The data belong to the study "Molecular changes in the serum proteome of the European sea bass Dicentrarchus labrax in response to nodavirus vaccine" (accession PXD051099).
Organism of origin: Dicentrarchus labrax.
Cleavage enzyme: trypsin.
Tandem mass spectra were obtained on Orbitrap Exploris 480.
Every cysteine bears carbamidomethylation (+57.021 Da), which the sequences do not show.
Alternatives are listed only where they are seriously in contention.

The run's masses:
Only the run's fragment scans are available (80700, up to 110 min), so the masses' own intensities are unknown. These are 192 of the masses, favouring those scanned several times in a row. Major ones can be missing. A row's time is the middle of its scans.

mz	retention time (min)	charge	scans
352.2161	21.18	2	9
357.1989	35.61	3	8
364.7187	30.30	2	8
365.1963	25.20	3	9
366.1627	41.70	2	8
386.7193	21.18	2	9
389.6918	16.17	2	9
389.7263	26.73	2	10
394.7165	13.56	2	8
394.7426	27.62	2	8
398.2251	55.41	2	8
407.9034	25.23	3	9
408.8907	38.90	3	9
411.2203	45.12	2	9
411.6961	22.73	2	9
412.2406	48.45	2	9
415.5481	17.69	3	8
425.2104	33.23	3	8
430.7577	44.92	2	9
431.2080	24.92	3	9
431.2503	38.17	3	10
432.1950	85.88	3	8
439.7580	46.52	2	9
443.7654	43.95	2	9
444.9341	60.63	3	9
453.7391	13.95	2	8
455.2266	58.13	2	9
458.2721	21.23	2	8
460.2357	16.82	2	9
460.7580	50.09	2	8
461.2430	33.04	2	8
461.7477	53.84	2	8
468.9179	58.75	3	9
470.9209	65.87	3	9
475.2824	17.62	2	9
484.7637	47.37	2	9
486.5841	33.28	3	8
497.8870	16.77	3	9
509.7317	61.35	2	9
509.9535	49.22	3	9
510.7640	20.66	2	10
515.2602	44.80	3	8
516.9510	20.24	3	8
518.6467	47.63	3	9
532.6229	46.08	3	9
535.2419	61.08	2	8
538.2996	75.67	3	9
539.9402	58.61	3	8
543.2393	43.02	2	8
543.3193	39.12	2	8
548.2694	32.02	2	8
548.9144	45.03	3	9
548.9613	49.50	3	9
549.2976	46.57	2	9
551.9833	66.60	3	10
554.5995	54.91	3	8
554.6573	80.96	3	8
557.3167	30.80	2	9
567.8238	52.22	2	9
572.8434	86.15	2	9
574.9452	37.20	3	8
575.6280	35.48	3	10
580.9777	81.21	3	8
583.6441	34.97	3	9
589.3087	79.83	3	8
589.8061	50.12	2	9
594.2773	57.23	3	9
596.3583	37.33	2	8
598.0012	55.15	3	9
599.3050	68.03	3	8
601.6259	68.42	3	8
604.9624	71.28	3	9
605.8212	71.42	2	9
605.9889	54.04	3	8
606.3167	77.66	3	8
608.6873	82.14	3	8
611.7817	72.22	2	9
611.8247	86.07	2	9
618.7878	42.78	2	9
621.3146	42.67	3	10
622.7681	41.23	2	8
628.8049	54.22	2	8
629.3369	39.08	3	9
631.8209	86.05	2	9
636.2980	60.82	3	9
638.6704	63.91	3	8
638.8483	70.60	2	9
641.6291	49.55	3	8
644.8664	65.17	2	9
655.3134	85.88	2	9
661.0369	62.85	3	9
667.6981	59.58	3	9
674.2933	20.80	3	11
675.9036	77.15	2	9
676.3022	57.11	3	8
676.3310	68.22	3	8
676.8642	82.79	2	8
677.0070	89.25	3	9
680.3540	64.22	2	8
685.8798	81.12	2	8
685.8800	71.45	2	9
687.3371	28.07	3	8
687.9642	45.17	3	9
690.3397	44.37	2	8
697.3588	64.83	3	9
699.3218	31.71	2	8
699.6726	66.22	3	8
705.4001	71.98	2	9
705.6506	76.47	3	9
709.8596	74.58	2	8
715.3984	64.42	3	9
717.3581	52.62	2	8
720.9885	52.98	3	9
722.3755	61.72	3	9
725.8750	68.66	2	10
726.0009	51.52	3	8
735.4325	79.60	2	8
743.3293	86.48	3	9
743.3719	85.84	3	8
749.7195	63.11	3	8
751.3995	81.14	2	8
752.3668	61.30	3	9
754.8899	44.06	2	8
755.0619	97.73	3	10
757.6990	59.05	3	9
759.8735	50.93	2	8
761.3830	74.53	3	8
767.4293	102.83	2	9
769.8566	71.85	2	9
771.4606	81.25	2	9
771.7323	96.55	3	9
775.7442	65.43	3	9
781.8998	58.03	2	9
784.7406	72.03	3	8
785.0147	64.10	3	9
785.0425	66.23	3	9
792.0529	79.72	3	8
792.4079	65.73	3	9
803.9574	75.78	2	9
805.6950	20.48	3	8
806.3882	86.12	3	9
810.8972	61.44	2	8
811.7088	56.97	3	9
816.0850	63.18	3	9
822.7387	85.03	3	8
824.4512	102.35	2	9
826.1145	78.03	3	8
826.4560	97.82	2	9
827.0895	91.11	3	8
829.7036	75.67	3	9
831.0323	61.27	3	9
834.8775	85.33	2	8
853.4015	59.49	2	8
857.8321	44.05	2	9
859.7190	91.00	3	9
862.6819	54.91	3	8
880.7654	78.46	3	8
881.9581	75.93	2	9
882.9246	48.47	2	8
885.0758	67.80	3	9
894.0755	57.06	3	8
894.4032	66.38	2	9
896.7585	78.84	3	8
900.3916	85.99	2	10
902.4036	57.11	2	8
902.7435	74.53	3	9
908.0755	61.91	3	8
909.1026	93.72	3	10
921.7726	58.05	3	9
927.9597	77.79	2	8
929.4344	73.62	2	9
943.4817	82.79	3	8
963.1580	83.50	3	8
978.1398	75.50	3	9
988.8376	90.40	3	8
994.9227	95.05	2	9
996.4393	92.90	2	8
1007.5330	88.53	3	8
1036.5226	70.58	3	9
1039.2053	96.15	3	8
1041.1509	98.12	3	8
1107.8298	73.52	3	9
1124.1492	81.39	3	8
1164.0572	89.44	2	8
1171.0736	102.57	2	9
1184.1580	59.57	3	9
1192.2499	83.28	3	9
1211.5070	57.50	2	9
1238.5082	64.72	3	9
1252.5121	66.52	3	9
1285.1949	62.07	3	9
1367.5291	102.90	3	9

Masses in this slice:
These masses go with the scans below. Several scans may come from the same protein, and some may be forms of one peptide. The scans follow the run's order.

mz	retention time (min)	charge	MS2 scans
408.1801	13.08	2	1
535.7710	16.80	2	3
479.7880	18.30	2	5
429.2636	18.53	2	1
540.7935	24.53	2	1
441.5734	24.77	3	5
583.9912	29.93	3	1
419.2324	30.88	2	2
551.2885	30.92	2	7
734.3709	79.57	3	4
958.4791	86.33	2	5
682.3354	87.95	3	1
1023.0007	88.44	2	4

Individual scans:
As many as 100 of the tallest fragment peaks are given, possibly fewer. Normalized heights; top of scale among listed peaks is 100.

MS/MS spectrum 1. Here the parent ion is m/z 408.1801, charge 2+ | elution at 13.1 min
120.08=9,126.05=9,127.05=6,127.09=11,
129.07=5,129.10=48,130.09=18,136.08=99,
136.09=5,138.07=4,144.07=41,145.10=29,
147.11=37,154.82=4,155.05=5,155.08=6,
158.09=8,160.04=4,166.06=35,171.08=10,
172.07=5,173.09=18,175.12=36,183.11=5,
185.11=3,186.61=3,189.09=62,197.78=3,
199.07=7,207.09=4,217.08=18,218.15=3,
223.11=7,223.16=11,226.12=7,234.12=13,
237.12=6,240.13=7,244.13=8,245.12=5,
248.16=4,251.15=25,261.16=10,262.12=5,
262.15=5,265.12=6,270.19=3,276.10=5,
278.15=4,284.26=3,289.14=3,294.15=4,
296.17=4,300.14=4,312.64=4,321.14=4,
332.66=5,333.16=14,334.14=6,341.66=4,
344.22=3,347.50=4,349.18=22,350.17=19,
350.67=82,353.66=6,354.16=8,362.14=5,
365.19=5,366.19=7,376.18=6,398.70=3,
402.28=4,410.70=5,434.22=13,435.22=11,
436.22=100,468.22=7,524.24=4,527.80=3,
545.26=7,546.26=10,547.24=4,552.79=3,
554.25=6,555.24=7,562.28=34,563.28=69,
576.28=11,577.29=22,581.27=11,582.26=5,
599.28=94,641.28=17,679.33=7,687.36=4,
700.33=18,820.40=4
Putative IDs:
- DTYSSSR [99%]
Protein: Fibrinogen beta chain (fgb, A0A8C4DSN1)
Fragment ions:
  136.08 immonium Y
  158.09 y1-NH3
  175.12 y1
  189.09 a2
  199.07 b2-H2O
  217.08 b2
  237.12 int TY-CO
  245.12 y2-NH3
  262.15 y2
  265.12 int TY
  300.14 y5^2
  341.66 y6-H2O^2
  349.18 y3
  350.67 y6^2
  362.14 b3-H2O
  436.22 y4
  581.27 y5-H2O
  582.26 y5-NH3
  599.28 y5
  700.33 y6

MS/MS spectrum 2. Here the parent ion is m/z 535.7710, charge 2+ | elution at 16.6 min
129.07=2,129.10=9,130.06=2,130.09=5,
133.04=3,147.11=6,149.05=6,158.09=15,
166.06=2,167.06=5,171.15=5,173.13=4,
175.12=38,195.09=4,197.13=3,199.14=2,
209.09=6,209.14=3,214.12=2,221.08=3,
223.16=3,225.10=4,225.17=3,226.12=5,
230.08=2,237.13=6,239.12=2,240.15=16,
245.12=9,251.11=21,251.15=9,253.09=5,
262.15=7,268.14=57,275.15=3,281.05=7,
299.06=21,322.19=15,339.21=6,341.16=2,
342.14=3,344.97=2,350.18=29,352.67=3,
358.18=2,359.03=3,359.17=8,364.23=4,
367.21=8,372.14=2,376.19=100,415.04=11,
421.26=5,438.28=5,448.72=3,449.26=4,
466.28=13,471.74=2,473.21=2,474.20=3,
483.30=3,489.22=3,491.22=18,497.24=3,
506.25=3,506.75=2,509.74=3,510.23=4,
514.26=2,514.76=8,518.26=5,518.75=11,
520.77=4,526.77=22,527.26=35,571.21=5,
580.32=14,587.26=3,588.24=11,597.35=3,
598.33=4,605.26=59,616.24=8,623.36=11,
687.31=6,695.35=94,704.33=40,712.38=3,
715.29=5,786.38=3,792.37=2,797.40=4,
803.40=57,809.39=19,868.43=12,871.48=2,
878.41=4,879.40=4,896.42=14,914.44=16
Putative IDs:
- (-17.03)-QRVVNDNSR [99%]
Protein: Fibrinogen beta chain (fgb, A0A8C4DSN1)
Fragment ions:
  158.09 y1-NH3
  171.15 int VV-CO
  175.12 y1
  199.14 int VV
  214.12 int VN
  230.08 int ND
  240.15 a2
  245.12 y2-NH3
  251.11 b2-NH3
  262.15 y2
  268.14 b2
  339.21 a3
  350.18 b3-NH3
  352.67 y6^2
  358.18 y3-H2O
  359.17 y3-NH3
  367.21 b3
  376.19 y3
  438.28 a4
  448.72 b8^2
  466.28 b4
  471.74 y8-NH3^2
  473.21 y4-H2O
  474.20 y4-NH3
  491.22 y4
  526.77 p-H2O^2
  527.26 p-NH3^2
  580.32 b5
  587.26 y5-H2O
  588.24 y5-NH3
  605.26 y5
  687.31 y6-NH3
  695.35 b6
  704.33 y6
  786.38 y7-NH3
  803.40 y7
  809.39 b7
  868.43 a8
  878.41 b8-H2O
  879.40 b8-NH3
  896.42 b8

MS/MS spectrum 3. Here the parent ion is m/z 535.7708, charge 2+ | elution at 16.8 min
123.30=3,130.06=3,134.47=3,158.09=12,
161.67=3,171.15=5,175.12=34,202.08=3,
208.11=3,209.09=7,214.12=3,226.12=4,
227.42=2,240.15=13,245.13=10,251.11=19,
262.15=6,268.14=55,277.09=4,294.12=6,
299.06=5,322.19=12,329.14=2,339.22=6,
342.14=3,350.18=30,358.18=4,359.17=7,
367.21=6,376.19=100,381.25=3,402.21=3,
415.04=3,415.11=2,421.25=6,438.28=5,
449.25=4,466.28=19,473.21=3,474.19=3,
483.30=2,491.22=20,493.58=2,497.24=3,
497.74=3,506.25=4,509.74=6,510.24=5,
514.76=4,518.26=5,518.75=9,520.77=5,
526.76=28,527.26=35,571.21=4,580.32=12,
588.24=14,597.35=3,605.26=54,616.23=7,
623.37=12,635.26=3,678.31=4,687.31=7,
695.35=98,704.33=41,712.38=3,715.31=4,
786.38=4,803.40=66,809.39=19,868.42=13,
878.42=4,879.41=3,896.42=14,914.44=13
Same precursor as scan 2 and at about the same time. Recurring here: that scan's b8, y1, y2, y3, y4, y5, y6 and y7.
Putative IDs:
- (-17.03)-QRVVNDNSR [99%]
Protein: Fibrinogen beta chain (fgb, A0A8C4DSN1)
Fragment ions:
  158.09 y1-NH3
  175.12 y1
  202.08 int NS
  214.12 int VN
  240.15 a2
  245.13 y2-NH3
  251.11 b2-NH3
  262.15 y2
  268.14 b2
  329.14 int VND
  339.22 a3
  350.18 b3-NH3
  358.18 y3-H2O
  359.17 y3-NH3
  367.21 b3
  376.19 y3
  402.21 y7^2
  438.28 a4
  449.25 b4-NH3
  466.28 b4
  473.21 y4-H2O
  474.19 y4-NH3
  491.22 y4
  526.76 p-H2O^2
  527.26 p-NH3^2
  580.32 b5
  588.24 y5-NH3
  605.26 y5
  687.31 y6-NH3
  695.35 b6
  704.33 y6
  786.38 y7-NH3
  803.40 y7
  809.39 b7
  878.42 b8-H2O
  896.42 b8

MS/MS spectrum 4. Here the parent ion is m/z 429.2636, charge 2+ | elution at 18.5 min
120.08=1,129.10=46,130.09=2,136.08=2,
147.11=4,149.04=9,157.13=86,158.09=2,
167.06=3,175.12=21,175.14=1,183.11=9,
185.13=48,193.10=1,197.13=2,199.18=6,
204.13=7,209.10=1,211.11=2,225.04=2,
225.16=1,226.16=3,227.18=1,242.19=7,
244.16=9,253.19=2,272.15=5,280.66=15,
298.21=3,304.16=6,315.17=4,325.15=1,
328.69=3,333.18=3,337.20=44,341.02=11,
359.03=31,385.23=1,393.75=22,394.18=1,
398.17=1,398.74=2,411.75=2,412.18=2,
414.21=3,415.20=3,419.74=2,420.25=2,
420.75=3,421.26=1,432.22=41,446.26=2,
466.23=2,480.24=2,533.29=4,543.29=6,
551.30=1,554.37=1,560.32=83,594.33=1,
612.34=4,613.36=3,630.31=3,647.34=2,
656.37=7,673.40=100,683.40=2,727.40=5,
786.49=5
Putative IDs:
- ALLKQER [99%]
Protein: Fibrinogen beta chain (fgb, A0A8C4DSN1)
Fragment ions:
  157.13 a2
  158.09 y1-NH3
  175.12 y1
  185.13 b2
  199.18 int LL-CO
  227.18 int LL
  242.19 int LK
  272.15 y4-NH3^2
  280.66 y4^2
  298.21 b3
  304.16 y2
  328.69 y5-NH3^2
  337.20 y5^2
  385.23 y6-NH3^2
  393.75 y6^2
  414.21 y3-H2O
  415.20 y3-NH3
  420.75 p-NH3^2
  432.22 y3
  543.29 y4-NH3
  554.37 b5
  560.32 y4
  656.37 y5-NH3
  673.40 y5
  786.49 y6

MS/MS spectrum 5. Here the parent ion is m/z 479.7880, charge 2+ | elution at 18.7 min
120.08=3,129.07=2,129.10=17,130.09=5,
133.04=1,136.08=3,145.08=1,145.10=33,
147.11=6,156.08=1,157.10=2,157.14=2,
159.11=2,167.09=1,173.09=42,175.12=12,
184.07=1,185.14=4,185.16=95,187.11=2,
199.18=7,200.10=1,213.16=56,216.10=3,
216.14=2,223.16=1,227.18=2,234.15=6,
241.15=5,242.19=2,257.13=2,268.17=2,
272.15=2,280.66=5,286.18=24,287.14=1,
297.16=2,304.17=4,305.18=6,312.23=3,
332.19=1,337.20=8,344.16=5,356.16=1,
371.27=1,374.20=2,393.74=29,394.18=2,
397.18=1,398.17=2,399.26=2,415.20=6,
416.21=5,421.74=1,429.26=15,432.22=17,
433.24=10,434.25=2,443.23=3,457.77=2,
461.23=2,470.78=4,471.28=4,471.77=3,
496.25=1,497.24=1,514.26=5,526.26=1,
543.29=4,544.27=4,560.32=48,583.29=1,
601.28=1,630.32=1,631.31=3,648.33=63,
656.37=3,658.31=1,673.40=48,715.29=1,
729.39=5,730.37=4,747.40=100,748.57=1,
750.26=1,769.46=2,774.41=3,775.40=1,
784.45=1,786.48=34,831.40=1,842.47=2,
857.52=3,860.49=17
Against scan 4, this peptide measures about 101.05 Da heavier. Shared peaks include that scan's y2, y3, y4, y4^2, y5, y5^2, y6 and y6^2. Moved by the same mass: scan 4's b2 to 286.18 (b3 here), b3 to 399.26 (b4 here).
Putative IDs:
- TALLKQER [99%]
Protein: Fibrinogen beta chain (fgb, A0A8C4DSN1)
Fragment ions:
  145.10 a2
  173.09 b2
  175.12 y1
  199.18 int LL-CO
  227.18 int LL
  268.17 b3-H2O
  272.15 y4-NH3^2
  280.66 y4^2
  286.18 b3
  304.17 y2
  337.20 y5^2
  371.27 a4
  393.74 y6^2
  399.26 b4
  415.20 y3-NH3
  429.26 y7^2
  432.22 y3
  470.78 p-H2O^2
  471.28 p-H2O^2 iso1
  543.29 y4-NH3
  560.32 y4
  656.37 y5-NH3
  673.40 y5
  769.46 y6-NH3
  784.45 b7
  786.48 y6
  857.52 y7
Probable second peptide in the scan: VLVSQQASK (2+, m/z 480.28): y1 147.11, b2 213.16, y2 234.15, y3 305.18, b3 312.23, y4 433.24, y6 648.33, y7 747.40, y8 860.49

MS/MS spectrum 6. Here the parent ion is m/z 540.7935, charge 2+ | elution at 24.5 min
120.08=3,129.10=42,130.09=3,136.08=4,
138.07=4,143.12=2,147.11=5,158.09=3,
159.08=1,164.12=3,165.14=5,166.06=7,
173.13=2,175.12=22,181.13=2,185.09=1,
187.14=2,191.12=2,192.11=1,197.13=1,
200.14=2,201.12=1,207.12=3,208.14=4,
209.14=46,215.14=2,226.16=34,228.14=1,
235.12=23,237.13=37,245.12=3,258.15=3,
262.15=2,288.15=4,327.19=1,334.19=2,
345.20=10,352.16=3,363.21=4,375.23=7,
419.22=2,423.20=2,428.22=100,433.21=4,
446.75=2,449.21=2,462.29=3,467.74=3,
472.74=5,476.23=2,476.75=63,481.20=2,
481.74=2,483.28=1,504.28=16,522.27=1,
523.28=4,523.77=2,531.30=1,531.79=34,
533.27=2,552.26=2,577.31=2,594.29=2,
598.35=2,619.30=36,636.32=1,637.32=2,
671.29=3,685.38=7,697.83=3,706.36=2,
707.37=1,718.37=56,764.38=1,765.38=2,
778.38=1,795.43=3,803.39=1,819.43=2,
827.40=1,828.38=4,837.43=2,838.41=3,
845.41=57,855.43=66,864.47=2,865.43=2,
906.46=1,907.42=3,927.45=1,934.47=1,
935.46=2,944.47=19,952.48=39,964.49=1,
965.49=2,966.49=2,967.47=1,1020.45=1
Putative IDs:
- KPHVDELSR [99%]
Protein: Fibrinogen beta chain (fgb, A0A8C4DSN1)
Fragment ions:
  158.09 y1-NH3
  173.13 int LS-CO
  175.12 y1
  201.12 int LS
  207.12 int PH-CO
  208.14 b2-H2O
  209.14 int HV-CO
  226.16 b2
  235.12 int PH
  237.13 int HV
  245.12 y2-NH3
  262.15 y2
  345.20 b3-H2O
  352.16 int HVD
  363.21 b3
  375.23 y3
  419.22 y7-H2O^2
  428.22 y7^2
  449.21 int PHVD
  462.29 b4
  467.74 y8-H2O^2
  476.75 y8^2
  481.20 int HVDE
  504.28 y4
  531.79 p-H2O^2
  577.31 b5
  619.30 y5
  706.36 b6
  718.37 y6
  819.43 b7
  838.41 y7-NH3
  855.43 y7
  906.46 b8
  934.47 y8-H2O
  935.46 y8-NH3
  952.48 y8

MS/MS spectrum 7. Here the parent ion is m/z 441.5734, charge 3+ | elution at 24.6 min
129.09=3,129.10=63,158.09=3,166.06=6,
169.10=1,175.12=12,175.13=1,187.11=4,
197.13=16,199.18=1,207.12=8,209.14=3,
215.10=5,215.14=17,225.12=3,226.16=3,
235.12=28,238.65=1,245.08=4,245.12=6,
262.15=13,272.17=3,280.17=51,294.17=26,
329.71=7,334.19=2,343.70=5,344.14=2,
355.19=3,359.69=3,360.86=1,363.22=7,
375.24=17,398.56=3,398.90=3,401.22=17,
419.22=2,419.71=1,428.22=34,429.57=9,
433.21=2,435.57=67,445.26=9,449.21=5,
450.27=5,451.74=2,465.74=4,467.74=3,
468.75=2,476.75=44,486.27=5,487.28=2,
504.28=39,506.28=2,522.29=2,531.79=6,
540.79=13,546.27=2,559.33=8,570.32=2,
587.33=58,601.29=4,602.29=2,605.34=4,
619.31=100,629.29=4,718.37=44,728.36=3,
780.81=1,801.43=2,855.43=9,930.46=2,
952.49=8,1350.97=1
Against scan 6, this peptide measures about 242.13 Da heavier. The peaks in common include scan 6's y3, y4, y5, y6, y7, y7^2, y8 and y8^2. Shifted by that mass: that scan's b3 to 605.34 (b5 here).
Putative IDs:
- ELKPHVDELSR [99%]
Protein: Fibrinogen beta chain (fgb, A0A8C4DSN1)
Fragment ions:
  158.09 y1-NH3
  175.12 y1
  187.11 int VD-CO
  207.12 int PH-CO
  215.10 int VD
  215.14 a2
  225.12 b2-H2O
  226.16 int KP
  235.12 int PH
  245.08 int DE
  245.12 y2-NH3
  262.15 y2
  294.17 b5-H2O^2
  334.19 int PHV
  343.70 b6-H2O^2
  344.14 int VDE
  359.69 y6^2
  363.22 int KPH
  375.24 y3
  398.56 y10^3
  401.22 b7-H2O^2
  419.22 y7-H2O^2
  428.22 y7^2
  435.57 p-H2O^3
  449.21 int PHVD
  450.27 b4-H2O
  465.74 b8-H2O^2
  467.74 y8-H2O^2
  476.75 y8^2
  486.27 y4-H2O
  504.28 y4
  531.79 y9-H2O^2
  540.79 y9^2
  587.33 b5-H2O
  601.29 y5-H2O
  605.34 b5
  619.31 y5
  718.37 y6
  801.43 b7-H2O
  855.43 y7
  930.46 b8-H2O
  952.49 y8

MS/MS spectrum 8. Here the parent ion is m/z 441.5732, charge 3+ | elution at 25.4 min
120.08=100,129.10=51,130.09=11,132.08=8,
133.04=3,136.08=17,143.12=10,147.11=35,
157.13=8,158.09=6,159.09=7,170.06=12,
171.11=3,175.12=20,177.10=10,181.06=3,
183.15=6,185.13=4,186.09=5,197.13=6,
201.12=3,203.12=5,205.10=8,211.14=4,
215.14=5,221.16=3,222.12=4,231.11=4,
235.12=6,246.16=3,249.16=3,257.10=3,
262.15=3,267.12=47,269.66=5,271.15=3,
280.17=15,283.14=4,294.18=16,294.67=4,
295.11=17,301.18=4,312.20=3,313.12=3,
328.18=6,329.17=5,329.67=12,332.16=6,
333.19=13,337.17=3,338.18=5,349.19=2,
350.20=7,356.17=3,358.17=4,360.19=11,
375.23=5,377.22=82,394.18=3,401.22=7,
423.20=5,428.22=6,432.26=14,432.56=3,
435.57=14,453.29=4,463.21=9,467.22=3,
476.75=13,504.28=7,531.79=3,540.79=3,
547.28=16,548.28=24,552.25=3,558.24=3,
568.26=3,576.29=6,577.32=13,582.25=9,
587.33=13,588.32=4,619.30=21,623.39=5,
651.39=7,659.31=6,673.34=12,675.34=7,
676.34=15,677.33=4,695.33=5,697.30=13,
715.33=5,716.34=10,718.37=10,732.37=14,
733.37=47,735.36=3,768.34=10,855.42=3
Same precursor as scan 7. Recurring here: scan 7's y3, y4, y5, y6, y7, y7^2, y8^2 and y9^2.
Putative IDs:
- ELKPHVDELSR [90%]
Protein: Fibrinogen beta chain (fgb, A0A8C4DSN1)
Fragment ions:
  158.09 y1-NH3
  175.12 y1
  215.14 a2
  262.15 y2
  375.23 y3
  401.22 b7-H2O^2
  428.22 y7^2
  435.57 p-H2O^3
  476.75 y8^2
  504.28 y4
  531.79 y9-H2O^2
  540.79 y9^2
  587.33 b5-H2O
  588.32 b5-NH3
  619.30 y5
  718.37 y6
  855.42 y7

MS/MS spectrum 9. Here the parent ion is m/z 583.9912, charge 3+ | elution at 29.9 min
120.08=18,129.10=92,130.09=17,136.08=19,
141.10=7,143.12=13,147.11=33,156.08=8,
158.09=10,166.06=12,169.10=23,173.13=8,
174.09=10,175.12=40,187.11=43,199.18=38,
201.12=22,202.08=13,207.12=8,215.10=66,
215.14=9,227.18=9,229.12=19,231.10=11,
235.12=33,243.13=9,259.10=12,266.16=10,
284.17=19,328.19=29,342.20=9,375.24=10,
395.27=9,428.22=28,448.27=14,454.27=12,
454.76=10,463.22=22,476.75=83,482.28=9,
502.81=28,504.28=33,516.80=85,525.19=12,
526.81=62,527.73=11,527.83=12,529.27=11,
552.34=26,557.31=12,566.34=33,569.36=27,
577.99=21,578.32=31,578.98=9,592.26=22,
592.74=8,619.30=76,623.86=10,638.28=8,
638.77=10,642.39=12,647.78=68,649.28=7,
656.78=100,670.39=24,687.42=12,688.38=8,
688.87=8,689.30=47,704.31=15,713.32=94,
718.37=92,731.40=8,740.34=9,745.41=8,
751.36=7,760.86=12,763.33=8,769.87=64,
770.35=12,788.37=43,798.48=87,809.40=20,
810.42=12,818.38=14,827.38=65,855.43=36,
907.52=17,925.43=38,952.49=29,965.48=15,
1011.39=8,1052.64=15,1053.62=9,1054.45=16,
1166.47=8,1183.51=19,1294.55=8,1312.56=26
Relative to scan 7, the neutral mass is about 427.25 Da heavier. Shared peaks include that scan's y3, y4, y5, y6, y7, y7^2, y8 and y8^2.
Putative IDs:
- ASIRELKPHVDELSR [99%]
Protein: Fibrinogen beta chain (fgb, A0A8C4DSN1)
Fragment ions:
  158.09 y1-NH3
  175.12 y1
  375.24 y3
  428.22 y7^2
  448.27 b8^2
  476.75 y8^2
  504.28 y4
  516.80 b9^2
  557.31 b5
  566.34 b10^2
  577.99 p-H2O^3
  578.32 p-NH3^3
  619.30 y5
  623.86 b11^2
  642.39 a6
  670.39 b6
  688.38 b12^2
  718.37 y6
  731.40 y12-NH3^2
  798.48 b7
  855.43 y7
  952.49 y8

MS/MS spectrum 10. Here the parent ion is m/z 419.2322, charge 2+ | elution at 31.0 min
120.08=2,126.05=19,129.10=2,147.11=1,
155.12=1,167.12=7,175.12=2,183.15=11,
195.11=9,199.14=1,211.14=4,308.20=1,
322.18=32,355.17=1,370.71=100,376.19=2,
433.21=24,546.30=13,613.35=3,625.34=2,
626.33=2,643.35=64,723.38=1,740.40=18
Putative IDs:
- PPPIGGSGR [99%]
Protein: Fibrinogen beta chain (fgb, A0A8C4DSN1)
Fragment ions:
  167.12 a2
  175.12 y1
  183.15 int PI-CO
  195.11 b2
  211.14 int PI
  308.20 int PPI
  322.18 y7^2
  370.71 y8^2
  376.19 y4
  433.21 y5
  546.30 y6
  625.34 y7-H2O
  643.35 y7
  740.40 y8

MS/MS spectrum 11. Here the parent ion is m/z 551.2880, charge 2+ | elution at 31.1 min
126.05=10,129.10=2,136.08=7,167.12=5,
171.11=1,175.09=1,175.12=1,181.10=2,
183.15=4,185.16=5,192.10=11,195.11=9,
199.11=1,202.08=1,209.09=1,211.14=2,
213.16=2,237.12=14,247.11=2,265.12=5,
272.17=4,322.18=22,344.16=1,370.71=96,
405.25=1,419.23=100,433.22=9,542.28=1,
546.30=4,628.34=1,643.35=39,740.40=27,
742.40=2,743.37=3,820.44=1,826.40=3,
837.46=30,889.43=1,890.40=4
Compared with scan 10, the neutral mass is about 264.11 Da heavier. Shared peaks include scan 10's y1, y5, y6, y7, y7^2, y8 and y8^2.
Putative IDs:
- YTPPPIGGSGR [99%]
Protein: Fibrinogen beta chain (fgb, A0A8C4DSN1)
Fragment ions:
  136.08 immonium Y
  167.12 int PP-CO
  171.11 int IG
  175.12 y1
  181.10 int TP-H2O
  183.15 int PI-CO
  195.11 int PP
  199.11 int TP
  211.14 int PI
  237.12 a2
  247.11 b2-H2O
  265.12 b2
  322.18 y7^2
  344.16 b3-H2O
  370.71 y8^2
  405.25 int PPPI
  419.23 y9^2
  433.22 y5
  542.28 p-H2O^2
  546.30 y6
  643.35 y7
  740.40 y8
  820.44 y9-NH3
  837.46 y9

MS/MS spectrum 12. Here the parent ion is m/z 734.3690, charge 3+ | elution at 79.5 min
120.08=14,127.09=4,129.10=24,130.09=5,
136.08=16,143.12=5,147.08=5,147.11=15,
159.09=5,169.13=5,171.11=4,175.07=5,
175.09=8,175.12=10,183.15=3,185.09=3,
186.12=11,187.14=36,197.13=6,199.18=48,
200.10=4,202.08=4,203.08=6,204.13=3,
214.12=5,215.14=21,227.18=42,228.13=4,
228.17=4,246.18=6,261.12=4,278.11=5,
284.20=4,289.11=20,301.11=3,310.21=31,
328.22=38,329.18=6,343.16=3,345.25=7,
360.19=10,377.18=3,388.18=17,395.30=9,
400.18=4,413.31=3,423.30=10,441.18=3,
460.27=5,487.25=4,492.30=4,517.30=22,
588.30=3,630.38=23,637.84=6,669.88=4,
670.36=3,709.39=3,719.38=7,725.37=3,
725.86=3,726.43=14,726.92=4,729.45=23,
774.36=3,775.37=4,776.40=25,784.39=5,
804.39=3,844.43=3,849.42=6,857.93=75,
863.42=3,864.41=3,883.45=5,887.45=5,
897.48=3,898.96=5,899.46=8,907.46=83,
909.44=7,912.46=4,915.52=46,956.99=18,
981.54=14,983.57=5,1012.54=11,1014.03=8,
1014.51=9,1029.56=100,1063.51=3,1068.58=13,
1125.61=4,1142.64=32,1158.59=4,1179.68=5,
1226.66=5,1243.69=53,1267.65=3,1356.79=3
Putative IDs:
- SSNVVYNYVNSISNSLRER [99%]
Protein: Fibrinogen beta chain (fgb, A0A8C4DSN1)
Fragment ions:
  136.08 immonium Y
  147.08 a2
  175.07 b2
  175.12 y1
  261.12 a3
  289.11 b3
  360.19 a4
  377.18 int VYN
  388.18 b4
  441.18 int YNY
  487.25 b5
  637.84 y11^2
  719.38 y12^2
  776.40 y13^2
  844.43 y7-NH3
  849.42 y14-NH3^2
  857.93 y14^2
  898.96 y15-NH3^2
  899.46 y15-NH3^2 iso1
  907.46 y15^2
  956.99 y16^2
  1014.03 y17^2
  1158.59 y10-NH3

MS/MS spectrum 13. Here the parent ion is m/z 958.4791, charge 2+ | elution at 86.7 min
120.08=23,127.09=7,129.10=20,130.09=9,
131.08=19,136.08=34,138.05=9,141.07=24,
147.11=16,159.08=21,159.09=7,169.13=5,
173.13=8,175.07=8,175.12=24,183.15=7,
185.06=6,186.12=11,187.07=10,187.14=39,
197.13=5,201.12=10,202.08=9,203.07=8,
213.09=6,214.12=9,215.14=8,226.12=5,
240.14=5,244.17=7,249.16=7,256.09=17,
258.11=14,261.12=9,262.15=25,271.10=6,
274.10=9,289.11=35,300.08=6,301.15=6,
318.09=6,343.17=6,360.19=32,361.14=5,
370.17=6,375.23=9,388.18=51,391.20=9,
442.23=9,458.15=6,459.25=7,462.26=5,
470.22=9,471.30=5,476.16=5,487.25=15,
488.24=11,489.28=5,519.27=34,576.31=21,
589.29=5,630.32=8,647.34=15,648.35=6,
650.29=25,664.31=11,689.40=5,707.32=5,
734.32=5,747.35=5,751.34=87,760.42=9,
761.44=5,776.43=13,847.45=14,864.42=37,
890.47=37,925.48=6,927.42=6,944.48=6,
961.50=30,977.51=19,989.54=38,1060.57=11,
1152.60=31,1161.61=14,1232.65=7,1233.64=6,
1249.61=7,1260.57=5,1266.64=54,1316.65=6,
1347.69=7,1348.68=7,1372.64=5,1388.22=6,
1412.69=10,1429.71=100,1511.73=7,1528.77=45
Relative to scan 12, the neutral mass is about 285.14 Da lighter. The peaks in common include scan 12's b2, b3, b4, b5 and y1.
Putative IDs:
- SSNVVYNYVNSISNSLR [99%]
Protein: Fibrinogen beta chain (fgb, A0A8C4DSN1)
Fragment ions:
  136.08 immonium Y
  175.07 b2
  175.12 y1
  261.12 a3
  271.10 b3-H2O
  289.11 b3
  301.15 int SNV
  360.19 a4
  370.17 b4-H2O
  388.18 b4
  459.25 a5
  470.22 b5-NH3
  487.25 b5
  489.28 y4
  576.31 y5
  689.40 y6
  776.43 y7
  890.47 y8
  927.42 b8
  989.54 y9
  1152.60 y10
  1249.61 y11-NH3
  1266.64 y11
  1412.69 y12-NH3
  1429.71 y12
  1528.77 y13

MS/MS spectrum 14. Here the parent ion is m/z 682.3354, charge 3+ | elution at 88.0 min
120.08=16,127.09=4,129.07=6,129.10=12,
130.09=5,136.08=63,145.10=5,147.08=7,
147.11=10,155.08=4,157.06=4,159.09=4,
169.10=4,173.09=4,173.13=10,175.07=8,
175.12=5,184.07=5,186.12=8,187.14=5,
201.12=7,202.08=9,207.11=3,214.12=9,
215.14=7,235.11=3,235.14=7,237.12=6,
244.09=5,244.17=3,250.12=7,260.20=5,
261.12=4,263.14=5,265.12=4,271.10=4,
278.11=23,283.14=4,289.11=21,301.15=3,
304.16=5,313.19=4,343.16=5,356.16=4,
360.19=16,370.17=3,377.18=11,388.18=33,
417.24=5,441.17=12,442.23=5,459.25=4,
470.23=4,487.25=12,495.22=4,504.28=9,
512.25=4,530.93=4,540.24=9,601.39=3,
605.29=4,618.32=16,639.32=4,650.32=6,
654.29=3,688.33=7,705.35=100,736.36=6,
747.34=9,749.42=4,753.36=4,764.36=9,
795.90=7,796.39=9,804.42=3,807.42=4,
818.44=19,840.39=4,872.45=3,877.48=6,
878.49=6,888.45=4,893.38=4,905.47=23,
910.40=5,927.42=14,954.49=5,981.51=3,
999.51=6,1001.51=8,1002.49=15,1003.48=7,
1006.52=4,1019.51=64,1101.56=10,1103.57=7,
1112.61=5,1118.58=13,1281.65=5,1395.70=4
Relative to scan 13, the neutral mass is about 129.04 Da heavier. Shared peaks include scan 13's b2, b3, b4, b5 and b8. Shifted by that mass: scan 13's y1 to 304.16 (y2 here), y4 to 618.32 (y5 here), y5 to 705.35 (y6 here), y6 to 818.44 (y7 here), y7 to 905.47 (y8 here).
Putative IDs:
- SSNVVYNYVNSISNSLRE [99%]
Protein: Fibrinogen beta chain (fgb, A0A8C4DSN1)
Fragment ions:
  136.08 immonium Y
  147.08 a2
  157.06 b2-H2O
  173.13 int SI-CO
  175.07 b2
  184.07 int SN-H2O
  186.12 int NV-CO
  201.12 int SI
  202.08 int SN
  214.12 int NV
  235.14 int VY-CO
  250.12 int YN-CO
  261.12 a3
  263.14 int VY
  271.10 b3-H2O
  278.11 int YN
  289.11 b3
  301.15 y5-NH3^2
  304.16 y2
  313.19 int NVV
  360.19 a4
  370.17 b4-H2O
  377.18 int VYN
  388.18 b4
  417.24 y3
  441.17 int YNY
  459.25 a5
  470.23 b5-NH3
  487.25 b5
  504.28 y4
  618.32 y5
  650.32 b6
  688.33 y6-NH3
  705.35 y6
  736.36 a7
  764.36 b7
  818.44 y7
  888.45 y8-NH3
  905.47 y8
  910.40 b8-NH3
  927.42 b8
  1001.51 y9-H2O
  1002.49 y9-NH3
  1019.51 y9
  1101.56 y10-NH3
  1118.58 y10
  1281.65 y11

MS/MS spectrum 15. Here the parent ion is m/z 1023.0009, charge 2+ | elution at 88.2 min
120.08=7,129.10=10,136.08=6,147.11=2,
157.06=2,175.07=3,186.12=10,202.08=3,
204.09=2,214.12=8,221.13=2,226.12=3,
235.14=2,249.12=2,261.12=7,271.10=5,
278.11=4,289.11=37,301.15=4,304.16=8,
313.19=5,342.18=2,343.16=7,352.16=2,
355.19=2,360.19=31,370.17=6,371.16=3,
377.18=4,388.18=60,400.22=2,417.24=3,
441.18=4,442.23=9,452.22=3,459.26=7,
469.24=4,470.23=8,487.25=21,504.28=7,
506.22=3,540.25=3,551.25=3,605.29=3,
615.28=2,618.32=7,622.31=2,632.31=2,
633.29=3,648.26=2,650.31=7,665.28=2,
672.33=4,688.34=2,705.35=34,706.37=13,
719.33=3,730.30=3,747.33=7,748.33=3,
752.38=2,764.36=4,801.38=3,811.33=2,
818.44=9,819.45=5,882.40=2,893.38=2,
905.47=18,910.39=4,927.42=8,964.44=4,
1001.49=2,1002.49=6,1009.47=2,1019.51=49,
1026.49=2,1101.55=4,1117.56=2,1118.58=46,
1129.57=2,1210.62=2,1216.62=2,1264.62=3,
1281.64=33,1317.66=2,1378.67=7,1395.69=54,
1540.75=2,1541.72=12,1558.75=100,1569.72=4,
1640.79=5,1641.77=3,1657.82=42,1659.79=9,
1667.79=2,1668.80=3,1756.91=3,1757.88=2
Same neutral mass as scan 14, in a different charge state and at about the same time. The peaks in common include that scan's y4, y5, y6, y7, y8, y9, y10 and y11.
Putative IDs:
- SSNVVYNYVNSISNSLRE [99%]
Protein: Fibrinogen beta chain (fgb, A0A8C4DSN1)
Fragment ions:
  136.08 immonium Y
  157.06 b2-H2O
  175.07 b2
  186.12 int NV-CO
  202.08 int SN
  214.12 int NV
  261.12 a3
  271.10 b3-H2O
  278.11 int YN
  289.11 b3
  301.15 int SNV
  304.16 y2
  313.19 int NVV
  360.19 a4
  370.17 b4-H2O
  371.16 b4-NH3
  377.18 int VYN
  388.18 b4
  400.22 y3-NH3
  417.24 y3
  441.18 int YNY
  459.26 a5
  469.24 b5-H2O
  470.23 b5-NH3
  487.25 b5
  504.28 y4
  540.25 int VYNY
  618.32 y5
  632.31 b6-H2O
  633.29 b6-NH3
  650.31 b6
  705.35 y6
  747.33 b7-NH3
  764.36 b7
  818.44 y7
  905.47 y8
  910.39 b8-NH3
  927.42 b8
  1001.49 y9-H2O
  1002.49 y9-NH3
  1009.47 b9-NH3
  1019.51 y9
  1026.49 b9
  1101.55 y10-NH3
  1118.58 y10
  1264.62 y11-NH3
  1281.64 y11
  1378.67 y12-NH3
  1395.69 y12
  1540.75 y13-H2O
  1541.72 b14
  1558.75 y13
  1640.79 y14-NH3
  1657.82 y14

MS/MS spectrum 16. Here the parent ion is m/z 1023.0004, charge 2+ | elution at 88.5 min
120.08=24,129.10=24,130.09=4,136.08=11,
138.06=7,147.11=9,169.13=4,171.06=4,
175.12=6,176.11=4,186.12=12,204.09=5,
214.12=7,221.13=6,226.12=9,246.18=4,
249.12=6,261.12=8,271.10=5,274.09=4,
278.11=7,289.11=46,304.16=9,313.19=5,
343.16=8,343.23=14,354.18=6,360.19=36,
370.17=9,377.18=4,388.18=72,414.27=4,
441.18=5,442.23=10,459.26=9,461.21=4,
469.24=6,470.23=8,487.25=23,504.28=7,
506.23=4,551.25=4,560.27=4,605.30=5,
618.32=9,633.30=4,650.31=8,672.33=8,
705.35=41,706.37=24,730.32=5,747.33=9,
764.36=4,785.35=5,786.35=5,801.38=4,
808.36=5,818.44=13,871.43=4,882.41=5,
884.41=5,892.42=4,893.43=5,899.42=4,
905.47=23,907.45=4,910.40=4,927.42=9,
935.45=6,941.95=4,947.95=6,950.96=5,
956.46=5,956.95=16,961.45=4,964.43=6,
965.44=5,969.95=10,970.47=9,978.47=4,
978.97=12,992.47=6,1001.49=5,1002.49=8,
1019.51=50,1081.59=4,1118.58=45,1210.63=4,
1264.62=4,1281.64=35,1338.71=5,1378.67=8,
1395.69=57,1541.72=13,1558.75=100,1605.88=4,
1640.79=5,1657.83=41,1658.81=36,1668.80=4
The same precursor as scan 15 and at about the same time. Recurring here: scan 15's y7, y8, y9, y10, y11, y12, y13 and y14.
Putative IDs:
- SSNVVYNYVNSISNSLRE [99%]
Protein: Fibrinogen beta chain (fgb, A0A8C4DSN1)
Fragment ions:
  136.08 immonium Y
  186.12 int NV-CO
  214.12 int NV
  261.12 a3
  271.10 b3-H2O
  278.11 int YN
  289.11 b3
  304.16 y2
  313.19 int NVV
  360.19 a4
  370.17 b4-H2O
  377.18 int VYN
  388.18 b4
  459.26 a5
  469.24 b5-H2O
  470.23 b5-NH3
  487.25 b5
  504.28 y4
  618.32 y5
  650.31 b6
  705.35 y6
  747.33 b7-NH3
  764.36 b7
  818.44 y7
  905.47 y8
  927.42 b8
  1002.49 y9-NH3
  1019.51 y9
  1118.58 y10
  1264.62 y11-NH3
  1281.64 y11
  1378.67 y12-NH3
  1395.69 y12
  1541.72 b14
  1558.75 y13
  1640.79 y14-NH3
  1657.83 y14

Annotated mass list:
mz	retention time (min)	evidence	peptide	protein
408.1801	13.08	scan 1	DTYSSSR	fgb
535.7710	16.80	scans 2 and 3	(-17.03)-QRVVNDNSR	fgb
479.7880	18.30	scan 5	TALLKQER	fgb
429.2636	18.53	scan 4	ALLKQER	fgb
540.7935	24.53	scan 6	KPHVDELSR	fgb
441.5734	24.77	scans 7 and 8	ELKPHVDELSR	fgb
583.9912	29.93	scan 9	ASIRELKPHVDELSR	fgb
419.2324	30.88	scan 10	PPPIGGSGR	fgb
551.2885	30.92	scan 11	YTPPPIGGSGR	fgb
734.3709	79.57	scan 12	SSNVVYNYVNSISNSLRER	fgb
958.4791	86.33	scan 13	SSNVVYNYVNSISNSLR	fgb
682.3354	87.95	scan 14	SSNVVYNYVNSISNSLRE	fgb
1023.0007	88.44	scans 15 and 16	SSNVVYNYVNSISNSLRE	fgb

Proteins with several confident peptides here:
- Scans 1, 2, 3, 4, 5, 6, 7, 8, 9, 10, 11, 12, 13, 14, 15 and 16: 12 peptides of Fibrinogen beta chain (fgb, A0A8C4DSN1). These scans cover residues 54-71, 117-124 and 128-170 of its 493 residues.